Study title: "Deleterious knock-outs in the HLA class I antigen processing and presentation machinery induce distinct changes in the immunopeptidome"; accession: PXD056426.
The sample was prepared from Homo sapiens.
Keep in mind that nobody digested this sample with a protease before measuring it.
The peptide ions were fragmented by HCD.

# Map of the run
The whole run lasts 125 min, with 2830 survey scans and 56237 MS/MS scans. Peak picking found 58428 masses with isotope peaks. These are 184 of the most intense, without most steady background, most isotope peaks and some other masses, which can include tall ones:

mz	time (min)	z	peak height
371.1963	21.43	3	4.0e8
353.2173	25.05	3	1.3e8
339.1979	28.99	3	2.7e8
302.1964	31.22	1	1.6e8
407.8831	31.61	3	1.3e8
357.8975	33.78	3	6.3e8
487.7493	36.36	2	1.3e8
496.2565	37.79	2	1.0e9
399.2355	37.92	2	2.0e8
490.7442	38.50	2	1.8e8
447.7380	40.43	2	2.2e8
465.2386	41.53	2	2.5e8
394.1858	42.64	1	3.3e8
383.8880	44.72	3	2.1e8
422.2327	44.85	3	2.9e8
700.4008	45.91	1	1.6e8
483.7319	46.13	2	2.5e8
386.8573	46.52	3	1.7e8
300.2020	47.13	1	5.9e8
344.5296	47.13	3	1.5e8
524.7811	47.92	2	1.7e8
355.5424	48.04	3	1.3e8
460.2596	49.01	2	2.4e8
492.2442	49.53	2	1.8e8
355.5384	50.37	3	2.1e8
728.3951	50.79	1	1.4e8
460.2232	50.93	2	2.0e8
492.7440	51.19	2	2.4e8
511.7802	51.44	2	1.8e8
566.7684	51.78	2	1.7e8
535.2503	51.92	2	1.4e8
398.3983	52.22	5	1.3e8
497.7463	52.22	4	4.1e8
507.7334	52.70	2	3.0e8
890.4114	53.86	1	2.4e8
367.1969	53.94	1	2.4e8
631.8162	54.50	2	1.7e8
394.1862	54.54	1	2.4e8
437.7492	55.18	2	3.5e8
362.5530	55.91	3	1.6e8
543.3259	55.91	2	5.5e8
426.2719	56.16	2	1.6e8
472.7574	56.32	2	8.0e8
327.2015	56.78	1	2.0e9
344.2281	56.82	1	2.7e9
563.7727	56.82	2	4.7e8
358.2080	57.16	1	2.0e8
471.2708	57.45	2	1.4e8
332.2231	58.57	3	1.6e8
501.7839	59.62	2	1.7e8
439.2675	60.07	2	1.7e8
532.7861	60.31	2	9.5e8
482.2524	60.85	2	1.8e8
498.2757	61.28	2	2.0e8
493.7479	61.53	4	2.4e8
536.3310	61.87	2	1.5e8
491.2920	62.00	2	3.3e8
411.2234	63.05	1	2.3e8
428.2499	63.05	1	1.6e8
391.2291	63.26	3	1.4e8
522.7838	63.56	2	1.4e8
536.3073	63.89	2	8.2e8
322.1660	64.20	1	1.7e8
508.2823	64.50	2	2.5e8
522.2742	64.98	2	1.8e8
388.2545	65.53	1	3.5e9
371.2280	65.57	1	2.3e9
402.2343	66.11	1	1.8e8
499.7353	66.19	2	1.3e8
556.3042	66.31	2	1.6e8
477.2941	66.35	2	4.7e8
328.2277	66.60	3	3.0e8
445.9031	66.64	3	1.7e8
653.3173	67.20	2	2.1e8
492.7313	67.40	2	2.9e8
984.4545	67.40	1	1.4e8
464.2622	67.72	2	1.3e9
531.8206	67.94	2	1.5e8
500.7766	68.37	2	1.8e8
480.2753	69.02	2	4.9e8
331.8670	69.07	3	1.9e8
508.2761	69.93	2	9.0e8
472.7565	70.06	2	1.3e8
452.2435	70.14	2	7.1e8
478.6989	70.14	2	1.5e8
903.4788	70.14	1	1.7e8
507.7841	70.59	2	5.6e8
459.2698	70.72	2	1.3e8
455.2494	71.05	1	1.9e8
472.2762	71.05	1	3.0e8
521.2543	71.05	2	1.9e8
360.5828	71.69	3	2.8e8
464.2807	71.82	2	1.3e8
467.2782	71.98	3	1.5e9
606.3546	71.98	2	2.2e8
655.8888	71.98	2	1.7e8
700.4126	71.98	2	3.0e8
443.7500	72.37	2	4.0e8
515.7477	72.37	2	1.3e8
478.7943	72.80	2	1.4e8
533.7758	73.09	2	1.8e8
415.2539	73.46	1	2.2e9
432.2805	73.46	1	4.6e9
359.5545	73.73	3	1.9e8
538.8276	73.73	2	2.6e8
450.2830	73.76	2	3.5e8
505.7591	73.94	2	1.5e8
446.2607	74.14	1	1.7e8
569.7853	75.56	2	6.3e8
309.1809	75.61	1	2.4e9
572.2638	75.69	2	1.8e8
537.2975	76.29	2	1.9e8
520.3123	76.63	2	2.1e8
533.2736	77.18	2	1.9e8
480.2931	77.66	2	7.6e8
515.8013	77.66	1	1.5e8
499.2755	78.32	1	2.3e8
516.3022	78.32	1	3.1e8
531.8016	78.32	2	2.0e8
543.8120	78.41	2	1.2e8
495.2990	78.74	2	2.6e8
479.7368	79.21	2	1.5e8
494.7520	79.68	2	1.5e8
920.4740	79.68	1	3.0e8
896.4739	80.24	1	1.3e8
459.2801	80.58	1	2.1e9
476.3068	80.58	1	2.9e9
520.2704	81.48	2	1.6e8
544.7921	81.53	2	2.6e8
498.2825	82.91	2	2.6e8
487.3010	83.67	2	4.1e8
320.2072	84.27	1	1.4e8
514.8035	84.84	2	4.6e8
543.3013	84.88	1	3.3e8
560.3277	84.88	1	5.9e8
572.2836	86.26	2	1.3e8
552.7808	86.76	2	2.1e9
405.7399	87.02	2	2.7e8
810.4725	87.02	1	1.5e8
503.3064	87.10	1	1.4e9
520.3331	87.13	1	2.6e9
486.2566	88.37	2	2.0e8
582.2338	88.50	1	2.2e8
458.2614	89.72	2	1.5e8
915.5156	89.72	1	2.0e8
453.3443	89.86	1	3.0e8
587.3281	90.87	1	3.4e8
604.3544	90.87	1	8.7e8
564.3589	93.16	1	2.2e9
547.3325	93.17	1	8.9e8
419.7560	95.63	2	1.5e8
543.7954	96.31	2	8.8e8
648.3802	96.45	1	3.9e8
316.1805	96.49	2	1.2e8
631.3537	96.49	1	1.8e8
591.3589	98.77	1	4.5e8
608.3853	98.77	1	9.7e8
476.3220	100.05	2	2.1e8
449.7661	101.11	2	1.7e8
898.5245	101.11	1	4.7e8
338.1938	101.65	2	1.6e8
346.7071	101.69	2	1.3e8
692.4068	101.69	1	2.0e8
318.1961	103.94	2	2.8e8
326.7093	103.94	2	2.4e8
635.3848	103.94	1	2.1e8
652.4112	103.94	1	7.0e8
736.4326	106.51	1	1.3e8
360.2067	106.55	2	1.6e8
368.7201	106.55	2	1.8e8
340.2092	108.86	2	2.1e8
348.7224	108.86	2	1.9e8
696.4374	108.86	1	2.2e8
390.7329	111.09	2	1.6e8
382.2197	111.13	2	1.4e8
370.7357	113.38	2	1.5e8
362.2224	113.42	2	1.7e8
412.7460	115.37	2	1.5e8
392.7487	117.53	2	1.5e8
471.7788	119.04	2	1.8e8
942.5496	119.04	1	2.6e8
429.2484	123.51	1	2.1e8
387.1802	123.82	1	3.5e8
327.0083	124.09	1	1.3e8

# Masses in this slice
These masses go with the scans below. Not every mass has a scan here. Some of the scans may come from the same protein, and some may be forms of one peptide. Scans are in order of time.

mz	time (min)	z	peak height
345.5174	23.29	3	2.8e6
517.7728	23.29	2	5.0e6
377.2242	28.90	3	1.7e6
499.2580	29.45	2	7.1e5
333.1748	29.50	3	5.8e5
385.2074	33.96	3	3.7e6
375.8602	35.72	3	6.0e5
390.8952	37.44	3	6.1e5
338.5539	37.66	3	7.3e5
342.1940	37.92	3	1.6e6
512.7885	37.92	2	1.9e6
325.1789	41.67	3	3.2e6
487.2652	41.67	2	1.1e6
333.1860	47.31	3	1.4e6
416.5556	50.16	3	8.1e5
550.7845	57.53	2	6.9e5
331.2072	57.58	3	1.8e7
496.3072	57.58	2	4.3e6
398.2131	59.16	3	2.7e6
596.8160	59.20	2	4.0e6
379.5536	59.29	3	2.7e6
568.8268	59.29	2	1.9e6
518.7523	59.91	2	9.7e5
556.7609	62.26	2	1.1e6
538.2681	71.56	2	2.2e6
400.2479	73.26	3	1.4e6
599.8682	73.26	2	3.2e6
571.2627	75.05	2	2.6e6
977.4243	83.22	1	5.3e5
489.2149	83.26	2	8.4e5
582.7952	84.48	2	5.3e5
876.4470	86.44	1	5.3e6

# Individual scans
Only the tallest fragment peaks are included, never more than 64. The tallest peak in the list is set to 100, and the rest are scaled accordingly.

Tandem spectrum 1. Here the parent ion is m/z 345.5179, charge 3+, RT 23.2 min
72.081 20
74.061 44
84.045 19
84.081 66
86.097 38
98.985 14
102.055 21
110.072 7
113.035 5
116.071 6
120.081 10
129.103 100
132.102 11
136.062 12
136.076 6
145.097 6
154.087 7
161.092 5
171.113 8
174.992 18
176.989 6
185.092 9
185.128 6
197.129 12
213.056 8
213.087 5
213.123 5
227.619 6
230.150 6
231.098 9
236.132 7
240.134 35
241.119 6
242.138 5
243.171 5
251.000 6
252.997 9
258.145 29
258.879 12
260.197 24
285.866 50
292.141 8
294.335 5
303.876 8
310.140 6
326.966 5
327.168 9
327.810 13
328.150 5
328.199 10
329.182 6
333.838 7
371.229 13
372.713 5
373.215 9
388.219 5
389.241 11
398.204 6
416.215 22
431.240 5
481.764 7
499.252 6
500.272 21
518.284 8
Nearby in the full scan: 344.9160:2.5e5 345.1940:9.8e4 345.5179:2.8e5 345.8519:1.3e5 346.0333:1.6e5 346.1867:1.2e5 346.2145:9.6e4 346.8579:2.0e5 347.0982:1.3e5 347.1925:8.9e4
Call: KESATEEKL (prob. 99%)
Source protein: Dynactin subunit 2 (DCTN2, Q13561)
Peaks accounted for: 74.061: imm(T) | 84.045: imm(E-H2O) | 84.081: imm(K-NH3) | 86.097: imm(L/I) | 102.055: imm(E) | 132.102: y1+ | 230.150: a2+ | 240.134: b2-H2O+ | 241.119: b2-NH3+ | 243.171: y2-NH3+ | 258.145: b2+ | 260.197: y2+ | 327.168: b3-H2O+ | 328.150: b3-NH3+ | 371.229: y3-H2O+ | 388.219: a4+ | 389.241: y3+ | 398.204: b4-H2O+ | 416.215: b4+ | 499.252: b5-H2O+ | 500.272: y4-H2O+ | 518.284: y4+

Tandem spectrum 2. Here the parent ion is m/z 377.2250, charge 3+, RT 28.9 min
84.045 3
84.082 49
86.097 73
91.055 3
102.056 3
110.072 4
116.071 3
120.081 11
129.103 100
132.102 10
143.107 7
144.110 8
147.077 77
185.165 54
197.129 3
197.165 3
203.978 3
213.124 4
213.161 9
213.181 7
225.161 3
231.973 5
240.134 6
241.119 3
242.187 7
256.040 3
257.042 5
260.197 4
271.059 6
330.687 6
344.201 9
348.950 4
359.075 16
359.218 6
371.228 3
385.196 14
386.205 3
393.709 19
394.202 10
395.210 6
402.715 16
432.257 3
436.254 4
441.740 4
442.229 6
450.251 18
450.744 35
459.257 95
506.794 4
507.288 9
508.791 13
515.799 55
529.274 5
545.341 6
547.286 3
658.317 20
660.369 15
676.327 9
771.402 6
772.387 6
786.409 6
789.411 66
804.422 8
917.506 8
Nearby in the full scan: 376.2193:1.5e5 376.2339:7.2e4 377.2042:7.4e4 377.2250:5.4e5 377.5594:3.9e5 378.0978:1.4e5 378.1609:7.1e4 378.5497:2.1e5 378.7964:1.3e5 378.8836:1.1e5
Call: VLKEDREKL (prob. 99%)
Source protein: Period circadian protein homolog 2 (PER2, O15055)
Peaks accounted for: 84.045: imm(E-H2O) | 84.082: imm(K-NH3) | 86.097: imm(L/I) | 102.056: imm(E) | 132.102: y1+ | 185.165: a2+ | 213.161: b2+ | 242.187: y2-H2O+ | 260.197: y2+ | 330.687: y5++ | 344.201: y8+++ | 371.228: y3-H2O+ | 386.205: y6-H2O++ | 395.210: y6++ | 450.251: y7-H2O++ | 450.744: y7-NH3++ | 459.257: y7++ | 506.794: y8-H2O++ | 507.288: y8-NH3++ | 515.799: y8++ | 529.274: int. KEDR | 545.341: y4+ | 660.369: y5+ | 771.402: y6-H2O+ | 772.387: y6-NH3+ | 789.411: y6+ | 917.506: y7+

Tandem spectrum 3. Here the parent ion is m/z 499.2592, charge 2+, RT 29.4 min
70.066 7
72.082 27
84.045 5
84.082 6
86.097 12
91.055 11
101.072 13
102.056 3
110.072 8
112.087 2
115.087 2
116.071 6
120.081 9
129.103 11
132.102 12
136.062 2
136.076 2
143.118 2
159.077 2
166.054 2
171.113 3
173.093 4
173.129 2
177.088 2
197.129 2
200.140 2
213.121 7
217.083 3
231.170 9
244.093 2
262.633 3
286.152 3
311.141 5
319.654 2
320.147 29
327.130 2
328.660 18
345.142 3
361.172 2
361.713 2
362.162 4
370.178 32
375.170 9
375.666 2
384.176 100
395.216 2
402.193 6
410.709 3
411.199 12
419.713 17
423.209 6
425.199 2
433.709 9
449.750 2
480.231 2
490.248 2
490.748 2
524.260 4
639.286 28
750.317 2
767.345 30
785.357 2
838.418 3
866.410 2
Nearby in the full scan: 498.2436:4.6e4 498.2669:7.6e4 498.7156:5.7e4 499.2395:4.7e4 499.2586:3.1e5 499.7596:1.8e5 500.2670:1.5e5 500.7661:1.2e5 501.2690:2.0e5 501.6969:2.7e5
Call: REHTDQVL (prob. 99%)
Source protein: F-box/WD repeat-containing protein 5 (FBXW5, Q969U6)
Peaks accounted for: 72.082: imm(V) | 84.045: imm(E-H2O) | 86.097: imm(L/I) | 101.072: imm(Q) | 102.056: imm(E) | 110.072: imm(H) | 112.087: imm(R-NH3) | 132.102: y1+ | 217.083: int. TD | 231.170: y2+ | 244.093: int. DQ | 262.633: b4++ | 286.152: b2+ | 311.141: b5-H2O++ | 320.147: b5++ | 327.130: int. TDQ-H2O | 345.142: int. TDQ | 375.170: b6-H2O++ | 375.666: b6-NH3++ | 384.176: b6++ | 395.216: a3+ | 423.209: b3+ | 425.199: b7-NH3++ | 433.709: b7++ | 490.248: prec-H2O++ | 490.748: prec-NH3++ | 524.260: b4+ | 639.286: b5+ | 750.317: b6-NH3+ | 767.345: b6+ | 838.418: a7+ | 866.410: b7+

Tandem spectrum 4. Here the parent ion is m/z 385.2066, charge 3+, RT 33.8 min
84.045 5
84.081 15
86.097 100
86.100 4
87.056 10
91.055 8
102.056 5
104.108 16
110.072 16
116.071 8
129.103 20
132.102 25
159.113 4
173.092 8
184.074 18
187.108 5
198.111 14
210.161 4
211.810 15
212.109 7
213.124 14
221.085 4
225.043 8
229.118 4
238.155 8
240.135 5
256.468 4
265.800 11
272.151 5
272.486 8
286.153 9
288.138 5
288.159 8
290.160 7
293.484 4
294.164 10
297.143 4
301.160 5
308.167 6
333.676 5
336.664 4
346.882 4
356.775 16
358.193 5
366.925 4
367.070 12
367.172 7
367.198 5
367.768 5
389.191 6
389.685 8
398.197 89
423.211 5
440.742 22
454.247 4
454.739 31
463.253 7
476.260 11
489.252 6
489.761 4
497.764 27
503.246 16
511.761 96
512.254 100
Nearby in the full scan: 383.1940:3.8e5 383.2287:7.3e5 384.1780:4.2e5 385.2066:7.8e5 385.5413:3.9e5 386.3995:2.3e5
Call: REHRSELNL (prob. 99%)
Source protein: Glucose-6-phosphate isomerase (GPI, P06744)
Peaks accounted for: 84.045: imm(E-H2O) | 86.097: imm(L/I) | 87.056: imm(N) | 102.056: imm(E) | 110.072: imm(H) | 132.102: y1+ | 212.109: b3++ | 229.118: y2-NH3+ | 286.153: b2+ | 290.160: b4++ | 333.676: b5++ | 389.191: b6-H2O++ | 389.685: b6-NH3++ | 398.197: b6++ | 423.211: b3+ | 454.739: b7++ | 503.246: b8-NH3++ | 511.761: b8++

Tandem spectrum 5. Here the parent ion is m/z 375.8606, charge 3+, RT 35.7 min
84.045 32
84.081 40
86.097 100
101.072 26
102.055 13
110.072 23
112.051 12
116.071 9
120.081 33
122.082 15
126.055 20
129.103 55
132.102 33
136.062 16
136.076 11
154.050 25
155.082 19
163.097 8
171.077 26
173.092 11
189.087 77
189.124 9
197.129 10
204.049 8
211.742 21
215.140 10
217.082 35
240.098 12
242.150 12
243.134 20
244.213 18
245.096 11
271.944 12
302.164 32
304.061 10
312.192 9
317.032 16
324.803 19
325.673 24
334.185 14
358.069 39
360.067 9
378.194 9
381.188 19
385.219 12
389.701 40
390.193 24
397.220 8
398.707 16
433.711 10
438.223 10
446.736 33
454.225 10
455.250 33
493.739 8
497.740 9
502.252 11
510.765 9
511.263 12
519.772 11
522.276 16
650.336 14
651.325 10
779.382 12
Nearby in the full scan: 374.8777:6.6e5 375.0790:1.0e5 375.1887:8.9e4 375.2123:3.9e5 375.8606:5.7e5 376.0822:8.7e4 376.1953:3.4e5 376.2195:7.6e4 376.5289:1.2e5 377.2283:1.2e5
Call: SELDRHQQL (prob. 99%)
Source protein: RWD domain-containing protein 2A (RWDD2A, Q9UIY3)
Peaks accounted for: 84.045: imm(E-H2O) | 86.097: imm(L/I) | 101.072: imm(Q) | 102.055: imm(E) | 110.072: imm(H) | 132.102: y1+ | 189.087: a2+ | 217.082: b2+ | 242.150: y2-H2O+ | 243.134: y2-NH3+ | 385.219: int. LDR | 389.701: y6-H2O++ | 390.193: y6-NH3++ | 398.707: y6++ | 433.711: b7++ | 446.736: y7-NH3++ | 455.250: y7++ | 497.740: b8++ | 510.765: y8-H2O++ | 511.263: y8-NH3++ | 519.772: y8++ | 522.276: int. LDRH | 779.382: y6-NH3+

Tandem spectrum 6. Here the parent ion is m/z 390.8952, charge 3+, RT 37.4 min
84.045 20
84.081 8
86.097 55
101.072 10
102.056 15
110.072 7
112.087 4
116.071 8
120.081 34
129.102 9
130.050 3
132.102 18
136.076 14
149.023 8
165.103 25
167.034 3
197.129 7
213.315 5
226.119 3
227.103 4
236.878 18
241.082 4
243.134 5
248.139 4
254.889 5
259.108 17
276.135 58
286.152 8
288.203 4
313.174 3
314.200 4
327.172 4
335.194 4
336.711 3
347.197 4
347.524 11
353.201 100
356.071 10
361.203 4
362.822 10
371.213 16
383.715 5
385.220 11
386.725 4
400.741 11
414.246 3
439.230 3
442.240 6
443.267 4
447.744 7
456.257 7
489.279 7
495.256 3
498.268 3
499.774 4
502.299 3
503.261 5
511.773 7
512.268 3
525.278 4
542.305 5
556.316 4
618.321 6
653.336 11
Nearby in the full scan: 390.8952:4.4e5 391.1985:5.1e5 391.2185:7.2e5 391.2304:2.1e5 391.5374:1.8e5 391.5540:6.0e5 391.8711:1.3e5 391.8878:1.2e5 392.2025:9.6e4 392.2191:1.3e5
Call: RELGGRVDRL (prob. 99%)
Source protein: BLOC-1-related complex subunit 6 (BORCS6, Q96GS4)
Peaks accounted for: 84.045: imm(E-H2O) | 86.097: imm(L/I) | 102.056: imm(E) | 112.087: imm(R-NH3) | 132.102: y1+ | 248.139: b5-H2O++ | 286.152: b2+ | 288.203: y2+ | 335.194: b6++ | 385.220: prec-NH3+++ | 386.725: y7++ | 439.230: b4-NH3+ | 442.240: b8++ | 443.267: y8++ | 456.257: b4+ | 502.299: y4+ | 511.773: b9-NH3++

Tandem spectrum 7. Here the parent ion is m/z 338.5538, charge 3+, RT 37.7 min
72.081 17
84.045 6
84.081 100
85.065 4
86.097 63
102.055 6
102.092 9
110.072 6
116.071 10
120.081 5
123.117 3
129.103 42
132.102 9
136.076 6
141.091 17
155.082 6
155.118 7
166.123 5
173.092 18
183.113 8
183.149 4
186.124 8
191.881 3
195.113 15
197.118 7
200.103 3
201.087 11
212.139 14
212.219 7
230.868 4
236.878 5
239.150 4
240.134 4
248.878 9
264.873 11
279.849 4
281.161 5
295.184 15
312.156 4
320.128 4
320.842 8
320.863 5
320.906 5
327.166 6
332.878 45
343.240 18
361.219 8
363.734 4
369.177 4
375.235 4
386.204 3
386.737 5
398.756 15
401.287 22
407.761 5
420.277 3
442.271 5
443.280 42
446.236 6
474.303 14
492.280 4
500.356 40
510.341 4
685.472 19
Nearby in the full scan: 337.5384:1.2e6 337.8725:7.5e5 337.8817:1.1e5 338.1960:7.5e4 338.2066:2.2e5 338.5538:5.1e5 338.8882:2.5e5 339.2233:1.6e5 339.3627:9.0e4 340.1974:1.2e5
Call: KAEGKVRLL (prob. 99%)
Source protein: Peroxiredoxin-5, mitochondrial (PRDX5, P30044)
Peaks accounted for: 72.081: imm(V) | 84.045: imm(E-H2O) | 84.081: imm(K-NH3) | 86.097: imm(L/I) | 102.055: imm(E) | 132.102: y1+ | 173.092: int. AE-CO | 183.113: b2-NH3+ | 186.124: int. GK | 201.087: int. AE | 312.156: b3-NH3+ | 332.878: prec-NH3+++ | 343.240: y6++ | 369.177: b4-NH3+ | 386.204: b4+ | 398.756: y7-H2O++ | 401.287: y3+ | 407.761: y7++ | 443.280: y8++ | 500.356: y4+ | 685.472: y6+

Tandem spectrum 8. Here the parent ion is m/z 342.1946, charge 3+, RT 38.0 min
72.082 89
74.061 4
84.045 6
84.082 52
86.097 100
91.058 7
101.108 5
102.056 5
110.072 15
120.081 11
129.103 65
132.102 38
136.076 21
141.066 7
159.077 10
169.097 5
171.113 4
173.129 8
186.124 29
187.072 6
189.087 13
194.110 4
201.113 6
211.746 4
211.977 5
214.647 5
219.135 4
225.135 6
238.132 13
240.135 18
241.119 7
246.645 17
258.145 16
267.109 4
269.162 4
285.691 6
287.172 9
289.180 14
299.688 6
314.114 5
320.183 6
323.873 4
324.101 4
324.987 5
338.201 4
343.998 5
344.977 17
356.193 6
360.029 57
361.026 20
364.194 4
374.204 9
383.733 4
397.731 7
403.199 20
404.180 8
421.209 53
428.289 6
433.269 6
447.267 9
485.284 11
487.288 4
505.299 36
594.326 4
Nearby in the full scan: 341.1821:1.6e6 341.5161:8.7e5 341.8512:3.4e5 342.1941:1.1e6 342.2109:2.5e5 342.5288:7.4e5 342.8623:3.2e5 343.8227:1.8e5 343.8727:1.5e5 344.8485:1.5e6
Call: KEYVGKTSL (prob. 99%)
Source protein: Ras-related protein Rab-24 (RAB24, Q969Q5)
Peaks accounted for: 72.082: imm(V) | 74.061: imm(T) | 84.045: imm(E-H2O) | 84.082: imm(K-NH3) | 86.097: imm(L/I) | 101.108: a1+ | 102.056: imm(E) | 132.102: y1+ | 136.076: imm(Y) | 186.124: int. GK | 189.087: int. TS | 219.135: y2+ | 240.135: b2-H2O+ | 241.119: b2-NH3+ | 258.145: b2+ | 269.162: int. GKT-H2O | 287.172: int. GKT | 320.183: y3+ | 374.204: int. GKTS | 403.199: b3-H2O+ | 404.180: b3-NH3+ | 421.209: b3+ | 487.288: y5-H2O+ | 505.299: y5+

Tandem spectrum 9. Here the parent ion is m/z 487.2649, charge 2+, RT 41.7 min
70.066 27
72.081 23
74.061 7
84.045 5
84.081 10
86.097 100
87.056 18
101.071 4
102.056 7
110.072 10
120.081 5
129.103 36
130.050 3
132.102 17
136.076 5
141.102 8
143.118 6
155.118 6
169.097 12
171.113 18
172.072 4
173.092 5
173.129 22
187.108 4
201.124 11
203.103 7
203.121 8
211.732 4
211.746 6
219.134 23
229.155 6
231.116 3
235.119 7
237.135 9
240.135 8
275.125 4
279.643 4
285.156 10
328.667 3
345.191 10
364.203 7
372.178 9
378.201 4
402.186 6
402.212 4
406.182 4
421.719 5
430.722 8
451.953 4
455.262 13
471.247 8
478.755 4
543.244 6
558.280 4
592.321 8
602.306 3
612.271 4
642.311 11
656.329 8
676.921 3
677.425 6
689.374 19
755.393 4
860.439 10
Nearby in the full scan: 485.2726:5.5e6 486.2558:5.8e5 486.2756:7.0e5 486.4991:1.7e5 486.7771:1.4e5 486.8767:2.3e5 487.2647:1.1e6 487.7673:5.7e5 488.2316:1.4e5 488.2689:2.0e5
Call: IGNPHHVSL (prob. 99%)
Source protein: Unhealthy ribosome biogenesis protein 2 homolog (URB2, Q14146)
Peaks accounted for: 70.066: imm(P) | 72.081: imm(V) | 86.097: imm(L/I) | 87.056: imm(N) | 110.072: imm(H) | 132.102: y1+ | 143.118: a2+ | 169.097: int. VS-H2O | 171.113: b2+ | 172.072: int. GN | 187.108: int. VS | 201.124: y2-H2O+ | 219.134: y2+ | 235.119: int. PH | 237.135: int. HV | 275.125: int. HH | 285.156: b3+ | 328.667: b6++ | 345.191: y6++ | 372.178: int. PHH | 378.201: b7++ | 402.212: y7++ | 406.182: int. GNPH | 421.719: b8++ | 430.722: y8++ | 455.262: y4+ | 471.247: int. PHHV | 478.755: prec-NH3++ | 558.280: int. PHHVS | 592.321: y5+ | 656.329: b6+ | 689.374: y6+ | 755.393: b7+ | 860.439: y8+

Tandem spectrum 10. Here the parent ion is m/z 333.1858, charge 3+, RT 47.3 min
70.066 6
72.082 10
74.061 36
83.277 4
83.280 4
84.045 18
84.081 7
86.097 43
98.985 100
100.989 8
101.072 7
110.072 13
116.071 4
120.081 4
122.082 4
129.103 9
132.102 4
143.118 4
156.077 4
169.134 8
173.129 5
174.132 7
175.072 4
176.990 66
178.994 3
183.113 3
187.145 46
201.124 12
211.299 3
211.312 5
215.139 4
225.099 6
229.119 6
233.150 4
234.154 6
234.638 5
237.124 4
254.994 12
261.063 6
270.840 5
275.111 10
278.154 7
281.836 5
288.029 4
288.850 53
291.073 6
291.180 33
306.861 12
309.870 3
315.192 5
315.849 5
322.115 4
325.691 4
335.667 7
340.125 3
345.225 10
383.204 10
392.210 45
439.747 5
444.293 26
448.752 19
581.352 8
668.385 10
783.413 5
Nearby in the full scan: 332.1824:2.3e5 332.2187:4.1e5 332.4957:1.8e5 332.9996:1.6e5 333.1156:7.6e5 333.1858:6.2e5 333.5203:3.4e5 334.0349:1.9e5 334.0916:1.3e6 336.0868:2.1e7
Call: TLDSHVRGI (prob. 99%)
Source protein: E3 ubiquitin-protein ligase UBR4 (UBR4, Q5T4S7)
Peaks accounted for: 72.082: imm(V) | 74.061: a1+ | 86.097: imm(L/I) | 110.072: imm(H) | 132.102: y1+ | 187.145: a2+ | 201.124: int. LD-CO | 215.139: b2+ | 225.099: int. SH | 229.119: int. LD | 291.180: y5++ | 322.115: int. DSH-H2O | 325.691: y6-H2O++ | 340.125: int. DSH | 345.225: y3+ | 383.204: y7-H2O++ | 392.210: y7++ | 439.747: y8-H2O++ | 444.293: y4+ | 448.752: y8++ | 581.352: y5+ | 668.385: y6+ | 783.413: y7+

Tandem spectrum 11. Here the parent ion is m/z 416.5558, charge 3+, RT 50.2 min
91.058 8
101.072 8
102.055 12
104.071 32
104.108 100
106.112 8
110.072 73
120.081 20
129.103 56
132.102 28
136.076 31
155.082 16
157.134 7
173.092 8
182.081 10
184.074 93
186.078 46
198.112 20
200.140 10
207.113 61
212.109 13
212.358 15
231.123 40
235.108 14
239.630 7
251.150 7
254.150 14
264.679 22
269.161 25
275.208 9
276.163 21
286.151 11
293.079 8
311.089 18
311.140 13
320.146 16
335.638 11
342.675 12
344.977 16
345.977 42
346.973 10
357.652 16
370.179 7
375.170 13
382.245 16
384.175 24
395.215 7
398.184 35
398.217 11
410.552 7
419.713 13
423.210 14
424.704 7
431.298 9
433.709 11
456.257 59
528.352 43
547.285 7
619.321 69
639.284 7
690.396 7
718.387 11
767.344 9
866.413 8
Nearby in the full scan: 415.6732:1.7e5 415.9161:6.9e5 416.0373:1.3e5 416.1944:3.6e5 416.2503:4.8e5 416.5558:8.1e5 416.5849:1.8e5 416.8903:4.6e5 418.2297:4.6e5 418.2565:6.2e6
Relative to scan 3, this peptide measures about 250.14 Da heavier. Recurring here: scan 3's b3+, b5+, b5++, b6+, b6++, b7+, b7++ and y1+.
Call: REHTDQVLHL (prob. 99%)
Source protein: F-box/WD repeat-containing protein 5 (FBXW5, Q969U6)
Peaks accounted for: 101.072: imm(Q) | 102.055: imm(E) | 110.072: imm(H) | 132.102: y1+ | 212.109: b3++ | 251.150: y2-H2O+ | 269.161: y2+ | 286.151: b2+ | 311.140: b5-H2O++ | 320.146: b5++ | 375.170: b6-H2O++ | 382.245: y3+ | 384.175: b6++ | 395.215: a3+ | 410.552: prec-H2O+++ | 423.210: b3+ | 424.704: b7-H2O++ | 433.709: b7++ | 639.284: b5+ | 767.344: b6+ | 866.413: b7+

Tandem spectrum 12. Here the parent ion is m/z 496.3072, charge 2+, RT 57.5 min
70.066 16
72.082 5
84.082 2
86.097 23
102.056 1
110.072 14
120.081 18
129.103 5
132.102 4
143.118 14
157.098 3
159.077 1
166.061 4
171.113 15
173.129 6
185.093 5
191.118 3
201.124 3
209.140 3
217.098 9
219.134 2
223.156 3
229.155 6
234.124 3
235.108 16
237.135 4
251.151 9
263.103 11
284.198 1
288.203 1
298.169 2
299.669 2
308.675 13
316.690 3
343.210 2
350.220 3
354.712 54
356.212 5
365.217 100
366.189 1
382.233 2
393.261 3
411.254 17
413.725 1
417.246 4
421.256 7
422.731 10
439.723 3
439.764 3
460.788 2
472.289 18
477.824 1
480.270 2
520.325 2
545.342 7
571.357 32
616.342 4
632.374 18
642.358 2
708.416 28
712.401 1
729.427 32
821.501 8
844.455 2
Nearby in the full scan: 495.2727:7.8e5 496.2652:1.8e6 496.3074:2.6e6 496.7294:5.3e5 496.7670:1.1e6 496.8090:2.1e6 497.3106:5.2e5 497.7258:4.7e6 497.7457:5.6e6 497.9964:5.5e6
Call: GIIHVISRP (prob. 98%)
Source protein: Stabilin-2 (STAB2, Q8WWQ8)
Peaks accounted for: 70.066: imm(P) | 72.082: imm(V) | 86.097: imm(L/I) | 110.072: imm(H) | 143.118: a2+ | 171.113: b2+ | 173.129: int. IS-CO | 201.124: int. IS | 209.140: int. HV-CO | 223.156: int. IH-CO | 237.135: int. HV | 251.151: int. IH | 284.198: b3+ | 350.220: int. IHV | 354.712: y6++ | 393.261: a4+ | 411.254: y7++ | 421.256: b4+ | 472.289: y4+ | 520.325: b5+ | 571.357: y5+ | 708.416: y6+ | 821.501: y7+

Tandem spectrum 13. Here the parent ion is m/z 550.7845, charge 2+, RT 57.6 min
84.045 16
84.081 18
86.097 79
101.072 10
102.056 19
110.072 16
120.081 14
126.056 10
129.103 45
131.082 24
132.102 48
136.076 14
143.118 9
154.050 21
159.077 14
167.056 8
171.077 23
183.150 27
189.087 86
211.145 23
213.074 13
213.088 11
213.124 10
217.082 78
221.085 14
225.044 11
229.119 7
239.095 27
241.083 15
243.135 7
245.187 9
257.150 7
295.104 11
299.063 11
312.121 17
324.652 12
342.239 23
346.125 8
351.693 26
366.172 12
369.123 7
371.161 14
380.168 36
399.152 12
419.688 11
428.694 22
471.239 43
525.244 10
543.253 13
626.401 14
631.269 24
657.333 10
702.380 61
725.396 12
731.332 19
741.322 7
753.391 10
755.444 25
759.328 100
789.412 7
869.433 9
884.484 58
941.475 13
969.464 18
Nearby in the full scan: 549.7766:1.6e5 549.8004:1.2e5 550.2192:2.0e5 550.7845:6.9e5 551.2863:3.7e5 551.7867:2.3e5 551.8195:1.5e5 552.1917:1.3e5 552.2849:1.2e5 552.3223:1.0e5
Call: SEEERQPLL (prob. 99%)
Source protein: Solute carrier family 49 member 4 (SLC49A4, Q96SL1)
Peaks accounted for: 84.045: imm(E-H2O) | 86.097: imm(L/I) | 101.072: imm(Q) | 102.056: imm(E) | 132.102: y1+ | 183.150: int. PL-CO | 189.087: a2+ | 211.145: int. PL | 217.082: b2+ | 245.187: y2+ | 342.239: y3+ | 346.125: b3+ | 371.161: b6-H2O++ | 380.168: b6++ | 419.688: b7-H2O++ | 428.694: b7++ | 543.253: int. EERQ | 626.401: y5+ | 631.269: b5+ | 731.332: a6+ | 741.322: b6-H2O+ | 755.444: y6+ | 759.328: b6+ | 884.484: y7+ | 941.475: a8+ | 969.464: b8+

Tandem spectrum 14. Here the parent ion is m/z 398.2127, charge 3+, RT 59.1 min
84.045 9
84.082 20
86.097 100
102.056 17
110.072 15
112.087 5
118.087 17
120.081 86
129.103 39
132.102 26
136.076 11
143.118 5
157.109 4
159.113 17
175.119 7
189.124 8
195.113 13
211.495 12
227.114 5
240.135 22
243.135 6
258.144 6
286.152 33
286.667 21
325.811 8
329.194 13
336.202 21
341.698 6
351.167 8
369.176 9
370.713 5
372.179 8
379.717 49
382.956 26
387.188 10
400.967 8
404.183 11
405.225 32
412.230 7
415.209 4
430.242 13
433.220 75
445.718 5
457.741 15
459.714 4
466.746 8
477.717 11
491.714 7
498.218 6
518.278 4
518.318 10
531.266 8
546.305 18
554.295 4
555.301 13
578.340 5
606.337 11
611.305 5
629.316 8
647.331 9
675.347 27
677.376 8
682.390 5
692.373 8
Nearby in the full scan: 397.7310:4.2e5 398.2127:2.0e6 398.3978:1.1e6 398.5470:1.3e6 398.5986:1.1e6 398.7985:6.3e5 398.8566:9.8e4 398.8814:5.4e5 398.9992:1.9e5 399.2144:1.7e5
Call: REFLEKEEL (prob. 99%)
Source protein: Sorting nexin-1 (SNX1, Q13596)
Peaks accounted for: 84.045: imm(E-H2O) | 84.082: imm(K-NH3) | 86.097: imm(L/I) | 102.056: imm(E) | 112.087: imm(R-NH3) | 120.081: imm(F) | 132.102: y1+ | 240.135: int. EK-H2O | 243.135: y2-H2O+ | 258.144: int. EK | 286.152: b2+ | 369.176: int. EKE-H2O | 372.179: y3-H2O+ | 387.188: int. EKE | 405.225: a3+ | 415.209: b3-H2O+ | 433.220: b3+ | 457.741: b7-H2O++ | 466.746: b7++ | 518.278: y4+ | 531.266: b8++ | 546.305: b4+ | 629.316: y5-H2O+ | 647.331: y5+ | 675.347: b5+

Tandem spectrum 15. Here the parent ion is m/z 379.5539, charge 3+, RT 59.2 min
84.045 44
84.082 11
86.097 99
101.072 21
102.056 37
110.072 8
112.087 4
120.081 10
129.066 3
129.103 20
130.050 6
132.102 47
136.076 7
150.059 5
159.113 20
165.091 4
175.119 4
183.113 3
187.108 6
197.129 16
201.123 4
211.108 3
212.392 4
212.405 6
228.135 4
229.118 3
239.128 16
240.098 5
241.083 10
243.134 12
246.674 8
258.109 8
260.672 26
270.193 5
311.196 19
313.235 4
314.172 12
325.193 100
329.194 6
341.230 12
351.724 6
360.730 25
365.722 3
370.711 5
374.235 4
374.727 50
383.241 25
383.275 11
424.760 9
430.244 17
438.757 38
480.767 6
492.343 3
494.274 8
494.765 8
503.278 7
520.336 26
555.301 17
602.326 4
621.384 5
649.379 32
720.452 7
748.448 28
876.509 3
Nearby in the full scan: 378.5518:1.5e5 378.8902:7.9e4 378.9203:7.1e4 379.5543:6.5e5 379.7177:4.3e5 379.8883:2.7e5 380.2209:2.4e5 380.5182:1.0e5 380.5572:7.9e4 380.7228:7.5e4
Call: RLLHEVQEL (prob. 99%)
Source protein: Dynactin subunit 2 (DCTN2, Q13561)
Peaks accounted for: 84.045: imm(E-H2O) | 86.097: imm(L/I) | 101.072: imm(Q) | 102.056: imm(E) | 110.072: imm(H) | 112.087: imm(R-NH3) | 132.102: y1+ | 201.123: int. EV-CO | 211.108: int. EV-H2O | 228.135: int. VQ | 229.118: int. EV | 240.098: int. QE-H2O | 243.134: y2-H2O+ | 258.109: int. QE | 260.672: b4++ | 270.193: b2+ | 325.193: b5++ | 365.722: b6-H2O++ | 374.727: b6++ | 383.275: b3+ | 430.244: b7-NH3++ | 438.757: b7++ | 492.343: a4+ | 494.274: b8-H2O++ | 494.765: b8-NH3++ | 503.278: b8++ | 520.336: b4+ | 621.384: a5+ | 649.379: b5+ | 720.452: a6+ | 748.448: b6+ | 876.509: b7+

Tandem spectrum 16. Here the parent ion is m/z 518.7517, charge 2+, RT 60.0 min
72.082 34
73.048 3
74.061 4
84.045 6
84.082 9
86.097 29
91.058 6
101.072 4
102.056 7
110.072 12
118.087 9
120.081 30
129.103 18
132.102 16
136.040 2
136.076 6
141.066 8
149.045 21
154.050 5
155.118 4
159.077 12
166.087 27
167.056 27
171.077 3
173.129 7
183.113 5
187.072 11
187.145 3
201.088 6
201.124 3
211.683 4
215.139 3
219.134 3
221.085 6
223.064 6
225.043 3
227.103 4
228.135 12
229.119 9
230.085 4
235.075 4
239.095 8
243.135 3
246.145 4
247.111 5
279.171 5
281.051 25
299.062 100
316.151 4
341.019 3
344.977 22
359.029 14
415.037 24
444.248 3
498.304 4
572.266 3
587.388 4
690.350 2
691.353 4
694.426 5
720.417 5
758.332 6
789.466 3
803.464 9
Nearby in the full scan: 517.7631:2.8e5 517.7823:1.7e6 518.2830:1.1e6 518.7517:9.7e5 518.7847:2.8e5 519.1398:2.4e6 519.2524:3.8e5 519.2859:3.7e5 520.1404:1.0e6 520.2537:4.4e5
Call: GEDEKQAFL (prob. 90%)
Source protein: Neural cell adhesion molecule 2 (NCAM2, O15394)
Peaks accounted for: 84.045: imm(E-H2O) | 84.082: imm(K-NH3) | 86.097: imm(L/I) | 101.072: imm(Q) | 102.056: imm(E) | 120.081: imm(F) | 132.102: y1+ | 159.077: a2+ | 187.072: b2+ | 279.171: y2+ | 758.332: b7+

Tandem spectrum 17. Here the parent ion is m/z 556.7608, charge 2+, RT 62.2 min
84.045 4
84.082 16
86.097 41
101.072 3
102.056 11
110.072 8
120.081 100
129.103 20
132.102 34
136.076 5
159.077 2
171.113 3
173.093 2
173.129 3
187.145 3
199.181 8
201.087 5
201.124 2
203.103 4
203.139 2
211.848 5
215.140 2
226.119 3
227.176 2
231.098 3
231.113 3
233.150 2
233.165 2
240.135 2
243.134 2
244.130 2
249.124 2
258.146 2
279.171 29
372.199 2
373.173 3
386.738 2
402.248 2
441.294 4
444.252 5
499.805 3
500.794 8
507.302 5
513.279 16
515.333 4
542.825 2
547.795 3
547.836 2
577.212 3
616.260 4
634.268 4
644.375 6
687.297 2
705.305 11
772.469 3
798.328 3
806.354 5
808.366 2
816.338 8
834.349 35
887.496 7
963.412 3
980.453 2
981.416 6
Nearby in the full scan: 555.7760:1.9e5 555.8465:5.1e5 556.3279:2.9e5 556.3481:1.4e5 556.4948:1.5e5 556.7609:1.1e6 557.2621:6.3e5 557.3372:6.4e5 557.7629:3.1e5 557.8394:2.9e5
Call: KEDSSSAEFL (prob. 99%)
Source protein: Sorting nexin-1 (SNX1, Q13596)
Peaks accounted for: 84.045: imm(E-H2O) | 84.082: imm(K-NH3) | 86.097: imm(L/I) | 102.056: imm(E) | 120.081: imm(F) | 132.102: y1+ | 159.077: int. SA | 173.093: int. AE-CO | 201.087: int. AE | 240.135: b2-H2O+ | 258.146: b2+ | 279.171: y2+ | 373.173: b3+ | 616.260: b6-H2O+ | 634.268: b6+ | 687.297: b7-H2O+ | 705.305: b7+ | 806.354: a8+ | 816.338: b8-H2O+ | 834.349: b8+ | 963.412: b9-H2O+ | 981.416: b9+

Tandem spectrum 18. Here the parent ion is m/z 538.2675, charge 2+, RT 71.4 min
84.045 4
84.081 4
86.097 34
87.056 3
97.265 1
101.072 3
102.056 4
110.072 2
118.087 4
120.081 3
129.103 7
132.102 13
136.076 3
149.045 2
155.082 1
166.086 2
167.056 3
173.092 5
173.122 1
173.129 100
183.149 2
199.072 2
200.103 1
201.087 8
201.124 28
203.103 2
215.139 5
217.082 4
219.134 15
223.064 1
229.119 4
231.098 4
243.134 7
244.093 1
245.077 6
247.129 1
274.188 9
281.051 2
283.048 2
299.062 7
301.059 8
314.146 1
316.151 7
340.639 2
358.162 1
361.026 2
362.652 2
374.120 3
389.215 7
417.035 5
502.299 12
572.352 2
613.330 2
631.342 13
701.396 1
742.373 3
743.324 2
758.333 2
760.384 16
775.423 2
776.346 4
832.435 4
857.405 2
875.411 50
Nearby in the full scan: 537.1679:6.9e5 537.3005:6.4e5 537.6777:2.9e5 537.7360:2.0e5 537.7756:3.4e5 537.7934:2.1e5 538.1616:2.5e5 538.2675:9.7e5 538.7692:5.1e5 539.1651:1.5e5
Call: SLDEELDRV (prob. 99%)
Source protein: Stomatin-like protein 2, mitochondrial (STOML2, Q9UJZ1)
Peaks accounted for: 84.045: imm(E-H2O) | 86.097: imm(L/I) | 102.056: imm(E) | 118.087: y1+ | 173.129: a2+ | 201.124: b2+ | 215.139: int. EL-CO | 217.082: int. DE-CO | 229.119: int. LD | 243.134: int. EL | 245.077: int. DE | 274.188: y2+ | 316.151: b3+ | 358.162: int. LDE | 374.120: int. DEE | 389.215: y3+ | 502.299: y4+ | 613.330: y5-H2O+ | 631.342: y5+ | 742.373: y6-H2O+ | 760.384: y6+ | 857.405: y7-H2O+ | 875.411: y7+

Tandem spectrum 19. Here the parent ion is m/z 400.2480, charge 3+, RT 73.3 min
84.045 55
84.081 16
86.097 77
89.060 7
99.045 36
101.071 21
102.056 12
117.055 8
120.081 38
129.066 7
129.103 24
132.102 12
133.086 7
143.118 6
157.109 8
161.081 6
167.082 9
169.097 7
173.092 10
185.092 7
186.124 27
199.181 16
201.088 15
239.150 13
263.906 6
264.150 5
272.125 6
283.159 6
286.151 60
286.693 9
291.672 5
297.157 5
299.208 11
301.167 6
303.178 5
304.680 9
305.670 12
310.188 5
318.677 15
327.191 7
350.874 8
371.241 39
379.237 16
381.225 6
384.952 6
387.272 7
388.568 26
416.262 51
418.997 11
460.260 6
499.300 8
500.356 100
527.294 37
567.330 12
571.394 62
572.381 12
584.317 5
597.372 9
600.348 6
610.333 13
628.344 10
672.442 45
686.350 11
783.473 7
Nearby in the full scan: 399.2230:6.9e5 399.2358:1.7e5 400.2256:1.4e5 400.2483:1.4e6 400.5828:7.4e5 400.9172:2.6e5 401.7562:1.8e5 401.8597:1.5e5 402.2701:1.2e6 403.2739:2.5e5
Call: REIQTAVRLL (prob. 99%)
Source protein: Histone H2B type 1-C/E/F/G/I (H2BC4, P62807) (or a close relative)
Peaks accounted for: 84.045: imm(E-H2O) | 86.097: imm(L/I) | 101.071: imm(Q) | 102.056: imm(E) | 132.102: y1+ | 173.092: int. TA | 264.150: b4++ | 286.151: b2+ | 305.670: b5-H2O++ | 371.241: a3+ | 381.225: b3-H2O+ | 499.300: a4+ | 500.356: y4+ | 527.294: b4+ | 571.394: y5+ | 600.348: a5+ | 610.333: b5-H2O+ | 628.344: b5+ | 672.442: y6+ | 783.473: y7-NH3+

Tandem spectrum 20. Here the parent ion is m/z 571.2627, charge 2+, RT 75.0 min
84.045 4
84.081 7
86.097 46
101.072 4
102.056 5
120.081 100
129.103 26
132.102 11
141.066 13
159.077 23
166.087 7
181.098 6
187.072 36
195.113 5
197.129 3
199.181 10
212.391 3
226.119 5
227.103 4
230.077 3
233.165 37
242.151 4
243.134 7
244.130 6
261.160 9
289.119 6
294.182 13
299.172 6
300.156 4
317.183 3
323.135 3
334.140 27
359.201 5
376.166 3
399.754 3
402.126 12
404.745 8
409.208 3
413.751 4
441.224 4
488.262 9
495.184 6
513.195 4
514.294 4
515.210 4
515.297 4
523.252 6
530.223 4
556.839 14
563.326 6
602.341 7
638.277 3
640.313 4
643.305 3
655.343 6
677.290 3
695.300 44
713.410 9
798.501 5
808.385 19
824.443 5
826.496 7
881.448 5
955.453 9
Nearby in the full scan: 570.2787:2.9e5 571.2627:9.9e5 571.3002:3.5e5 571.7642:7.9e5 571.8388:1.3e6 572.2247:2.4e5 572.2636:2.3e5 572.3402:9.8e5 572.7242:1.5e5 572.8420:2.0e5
Call: GEFLGDNDKF (prob. 99%)
Source protein: Brefeldin A-inhibited guanine nucleotide-exchange protein 1 (ARFGEF1, Q9Y6D6)
Peaks accounted for: 84.045: imm(E-H2O) | 84.081: imm(K-NH3) | 86.097: imm(L/I) | 102.056: imm(E) | 120.081: imm(F) | 159.077: a2+ | 166.087: y1+ | 187.072: b2+ | 230.077: int. DN | 233.165: int. FL-CO | 244.130: int. DK | 261.160: int. FL | 294.182: y2+ | 334.140: b3+ | 402.126: int. GDND | 409.208: y3+ | 523.252: y4+ | 638.277: y5+ | 677.290: y6-H2O+ | 695.300: y6+ | 808.385: y7+ | 955.453: y8+

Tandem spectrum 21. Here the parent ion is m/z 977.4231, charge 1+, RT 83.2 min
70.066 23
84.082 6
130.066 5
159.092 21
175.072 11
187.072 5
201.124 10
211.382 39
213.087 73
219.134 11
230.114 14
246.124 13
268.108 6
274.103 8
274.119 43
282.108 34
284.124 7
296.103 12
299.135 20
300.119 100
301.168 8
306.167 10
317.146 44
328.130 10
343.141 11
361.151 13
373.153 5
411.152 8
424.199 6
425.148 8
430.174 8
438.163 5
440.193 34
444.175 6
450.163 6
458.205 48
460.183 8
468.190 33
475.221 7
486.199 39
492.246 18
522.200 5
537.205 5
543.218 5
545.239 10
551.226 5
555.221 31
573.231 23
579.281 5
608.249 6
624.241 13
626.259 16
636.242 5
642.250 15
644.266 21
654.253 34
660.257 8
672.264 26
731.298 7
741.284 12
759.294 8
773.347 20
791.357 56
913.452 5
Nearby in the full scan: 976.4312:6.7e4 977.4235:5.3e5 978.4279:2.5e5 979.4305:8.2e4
Call: GEPDSWSSL (prob. 99%)
Source protein: A-kinase anchor protein 13 (AKAP13, Q12802)
Peaks accounted for: 70.066: imm(P) | 159.092: imm(W) | 187.072: b2+ | 201.124: y2-H2O+ | 219.134: y2+ | 282.108: int. PDS-H2O | 284.124: b3+ | 300.119: int. PDS | 306.167: y3+ | 343.141: int. SWS-H2O | 361.151: int. SWS | 486.199: int. PDSW | 492.246: y4+ | 573.231: int. PDSWS | 579.281: y5+ | 644.266: a6+ | 654.253: b6-H2O+ | 672.264: b6+ | 731.298: a7+ | 741.284: b7-H2O+ | 759.294: b7+ | 773.347: y7-H2O+ | 791.357: y7+

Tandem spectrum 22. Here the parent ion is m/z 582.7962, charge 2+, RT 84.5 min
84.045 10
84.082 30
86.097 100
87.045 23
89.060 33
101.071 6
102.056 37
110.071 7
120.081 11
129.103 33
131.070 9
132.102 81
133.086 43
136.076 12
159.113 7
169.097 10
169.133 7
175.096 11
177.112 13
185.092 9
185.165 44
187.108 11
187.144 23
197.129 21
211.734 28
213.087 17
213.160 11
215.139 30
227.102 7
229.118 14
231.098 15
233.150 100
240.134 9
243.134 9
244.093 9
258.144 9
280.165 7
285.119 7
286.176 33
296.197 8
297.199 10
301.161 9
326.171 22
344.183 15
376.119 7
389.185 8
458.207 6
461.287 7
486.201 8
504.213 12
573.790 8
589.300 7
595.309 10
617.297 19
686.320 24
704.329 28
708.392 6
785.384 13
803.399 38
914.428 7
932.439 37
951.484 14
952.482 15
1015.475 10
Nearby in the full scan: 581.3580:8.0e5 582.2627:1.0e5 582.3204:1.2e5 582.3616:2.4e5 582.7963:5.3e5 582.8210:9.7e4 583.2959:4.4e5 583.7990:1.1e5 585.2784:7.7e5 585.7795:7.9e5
Call: KEMDLSVETL (prob. 99%)
Source protein: BLOC-1-related complex subunit 5 (BORCS5, Q969J3)
Peaks accounted for: 84.045: imm(E-H2O) | 84.082: imm(K-NH3) | 86.097: imm(L/I) | 102.056: imm(E) | 132.102: y1+ | 159.113: int. SV-CO | 169.097: int. SV-H2O | 187.108: int. SV | 213.087: int. ET-H2O | 215.139: y2-H2O+ | 229.118: int. DL | 231.098: int. ET | 233.150: y2+ | 240.134: b2-H2O+ | 258.144: b2+ | 344.183: y3-H2O+ | 376.119: int. EMD | 389.185: b3+ | 458.207: b8-NH3++ | 486.201: b4-H2O+ | 504.213: b4+ | 573.790: prec-H2O++ | 589.300: a5+ | 617.297: b5+ | 686.320: b6-H2O+ | 704.329: b6+ | 785.384: b7-H2O+ | 803.399: b7+ | 914.428: b8-H2O+ | 932.439: b8+ | 1015.475: b9-H2O+

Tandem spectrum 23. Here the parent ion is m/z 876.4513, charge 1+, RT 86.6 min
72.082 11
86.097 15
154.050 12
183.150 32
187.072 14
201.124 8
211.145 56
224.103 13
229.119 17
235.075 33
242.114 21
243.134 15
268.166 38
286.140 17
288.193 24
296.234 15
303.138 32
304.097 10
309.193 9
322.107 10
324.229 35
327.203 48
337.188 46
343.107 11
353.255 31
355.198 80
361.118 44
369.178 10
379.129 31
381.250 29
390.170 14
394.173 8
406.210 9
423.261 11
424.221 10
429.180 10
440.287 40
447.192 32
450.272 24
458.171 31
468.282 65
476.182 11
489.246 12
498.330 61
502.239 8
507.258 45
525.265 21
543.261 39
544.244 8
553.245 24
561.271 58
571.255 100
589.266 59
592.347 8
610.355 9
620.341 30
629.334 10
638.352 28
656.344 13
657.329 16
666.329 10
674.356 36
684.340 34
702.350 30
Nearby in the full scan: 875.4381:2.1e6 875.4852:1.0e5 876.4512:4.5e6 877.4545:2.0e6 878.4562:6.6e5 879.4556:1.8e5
Call: SM(+15.99)SGPLIGV (prob. 99%)
Source protein: Unhealthy ribosome biogenesis protein 2 homolog (URB2, Q14146)
Peaks accounted for: 72.082: imm(V) | 86.097: imm(L/I) | 224.103: int. SGP-H2O | 235.075: b2+ | 242.114: int. SGP | 268.166: int. GPL | 288.193: y3+ | 322.107: b3+ | 324.229: int. PLI | 355.198: int. SGPL | 361.118: b4-H2O+ | 379.129: b4+ | 381.250: int. GPLI | 458.171: b5-H2O+ | 476.182: b5+ | 498.330: y5+ | 525.265: b6-CH4SO+ | 561.271: a6+ | 571.255: b6-H2O+ | 589.266: b6+ | 638.352: b7-CH4SO+ | 674.356: a7+ | 684.340: b7-H2O+ | 702.350: b7+

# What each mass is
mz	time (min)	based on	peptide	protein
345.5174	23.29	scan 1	KESATEEKL	DCTN2
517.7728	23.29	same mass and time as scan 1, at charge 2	KESATEEKL	DCTN2
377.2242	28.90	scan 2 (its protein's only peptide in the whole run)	VLKEDREKL	PER2 (rests on one peptide)
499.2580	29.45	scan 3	REHTDQVL	FBXW5
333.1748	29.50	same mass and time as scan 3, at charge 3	REHTDQVL	FBXW5
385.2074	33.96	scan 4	REHRSELNL	GPI
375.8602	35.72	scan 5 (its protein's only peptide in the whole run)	SELDRHQQL	RWDD2A (rests on one peptide)
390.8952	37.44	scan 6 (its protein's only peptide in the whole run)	RELGGRVDRL	BORCS6 (rests on one peptide)
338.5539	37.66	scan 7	KAEGKVRLL	PRDX5
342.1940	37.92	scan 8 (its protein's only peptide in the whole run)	KEYVGKTSL	RAB24 (rests on one peptide)
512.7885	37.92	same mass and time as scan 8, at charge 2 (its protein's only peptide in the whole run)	KEYVGKTSL	RAB24 (rests on one peptide)
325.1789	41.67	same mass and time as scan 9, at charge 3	IGNPHHVSL	URB2
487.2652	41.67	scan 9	IGNPHHVSL	URB2
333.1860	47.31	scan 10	TLDSHVRGI	UBR4
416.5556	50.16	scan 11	REHTDQVLHL	FBXW5
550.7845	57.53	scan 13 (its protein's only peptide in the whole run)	SEEERQPLL	SLC49A4 (rests on one peptide)
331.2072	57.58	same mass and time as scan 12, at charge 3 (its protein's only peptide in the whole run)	GIIHVISRP	STAB2 (rests on one peptide)
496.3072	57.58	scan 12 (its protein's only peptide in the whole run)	GIIHVISRP	STAB2 (rests on one peptide)
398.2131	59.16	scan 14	REFLEKEEL	SNX1
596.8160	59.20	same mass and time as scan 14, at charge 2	REFLEKEEL	SNX1
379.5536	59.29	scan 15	RLLHEVQEL	DCTN2
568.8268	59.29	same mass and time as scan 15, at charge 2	RLLHEVQEL	DCTN2
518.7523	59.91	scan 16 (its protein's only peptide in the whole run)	GEDEKQAFL	NCAM2 (rests on one peptide)
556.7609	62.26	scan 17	KEDSSSAEFL	SNX1
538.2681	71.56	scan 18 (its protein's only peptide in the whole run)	SLDEELDRV	STOML2 (rests on one peptide)
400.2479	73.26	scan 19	REIQTAVRLL	H2BC4 (or a close relative)
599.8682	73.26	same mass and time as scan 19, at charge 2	REIQTAVRLL	H2BC4 (or a close relative)
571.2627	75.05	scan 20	GEFLGDNDKF	ARFGEF1
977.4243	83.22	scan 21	GEPDSWSSL	AKAP13
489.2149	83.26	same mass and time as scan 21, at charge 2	GEPDSWSSL	AKAP13
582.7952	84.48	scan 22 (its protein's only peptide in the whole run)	KEMDLSVETL	BORCS5 (rests on one peptide)
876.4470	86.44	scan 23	SM(+15.99)SGPLIGV	URB2

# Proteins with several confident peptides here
- Scans 1 and 15: 2 peptides of Dynactin subunit 2 (DCTN2, Q13561). These scans cover residues 105-113 and 125-133 of its 401 residues.
- Scans 3 and 11: 2 peptides of F-box/WD repeat-containing protein 5 (FBXW5, Q969U6). These scans cover residues 89-98 of its 566 residues.
- Scans 9 and 23: 2 peptides of Unhealthy ribosome biogenesis protein 2 homolog (URB2, Q14146). These scans cover residues 629-637 and 1337-1345 of its 1524 residues.
- Scans 14 and 17: 2 peptides of Sorting nexin-1 (SNX1, Q13596). These scans cover residues 226-235 and 262-270 of its 522 residues.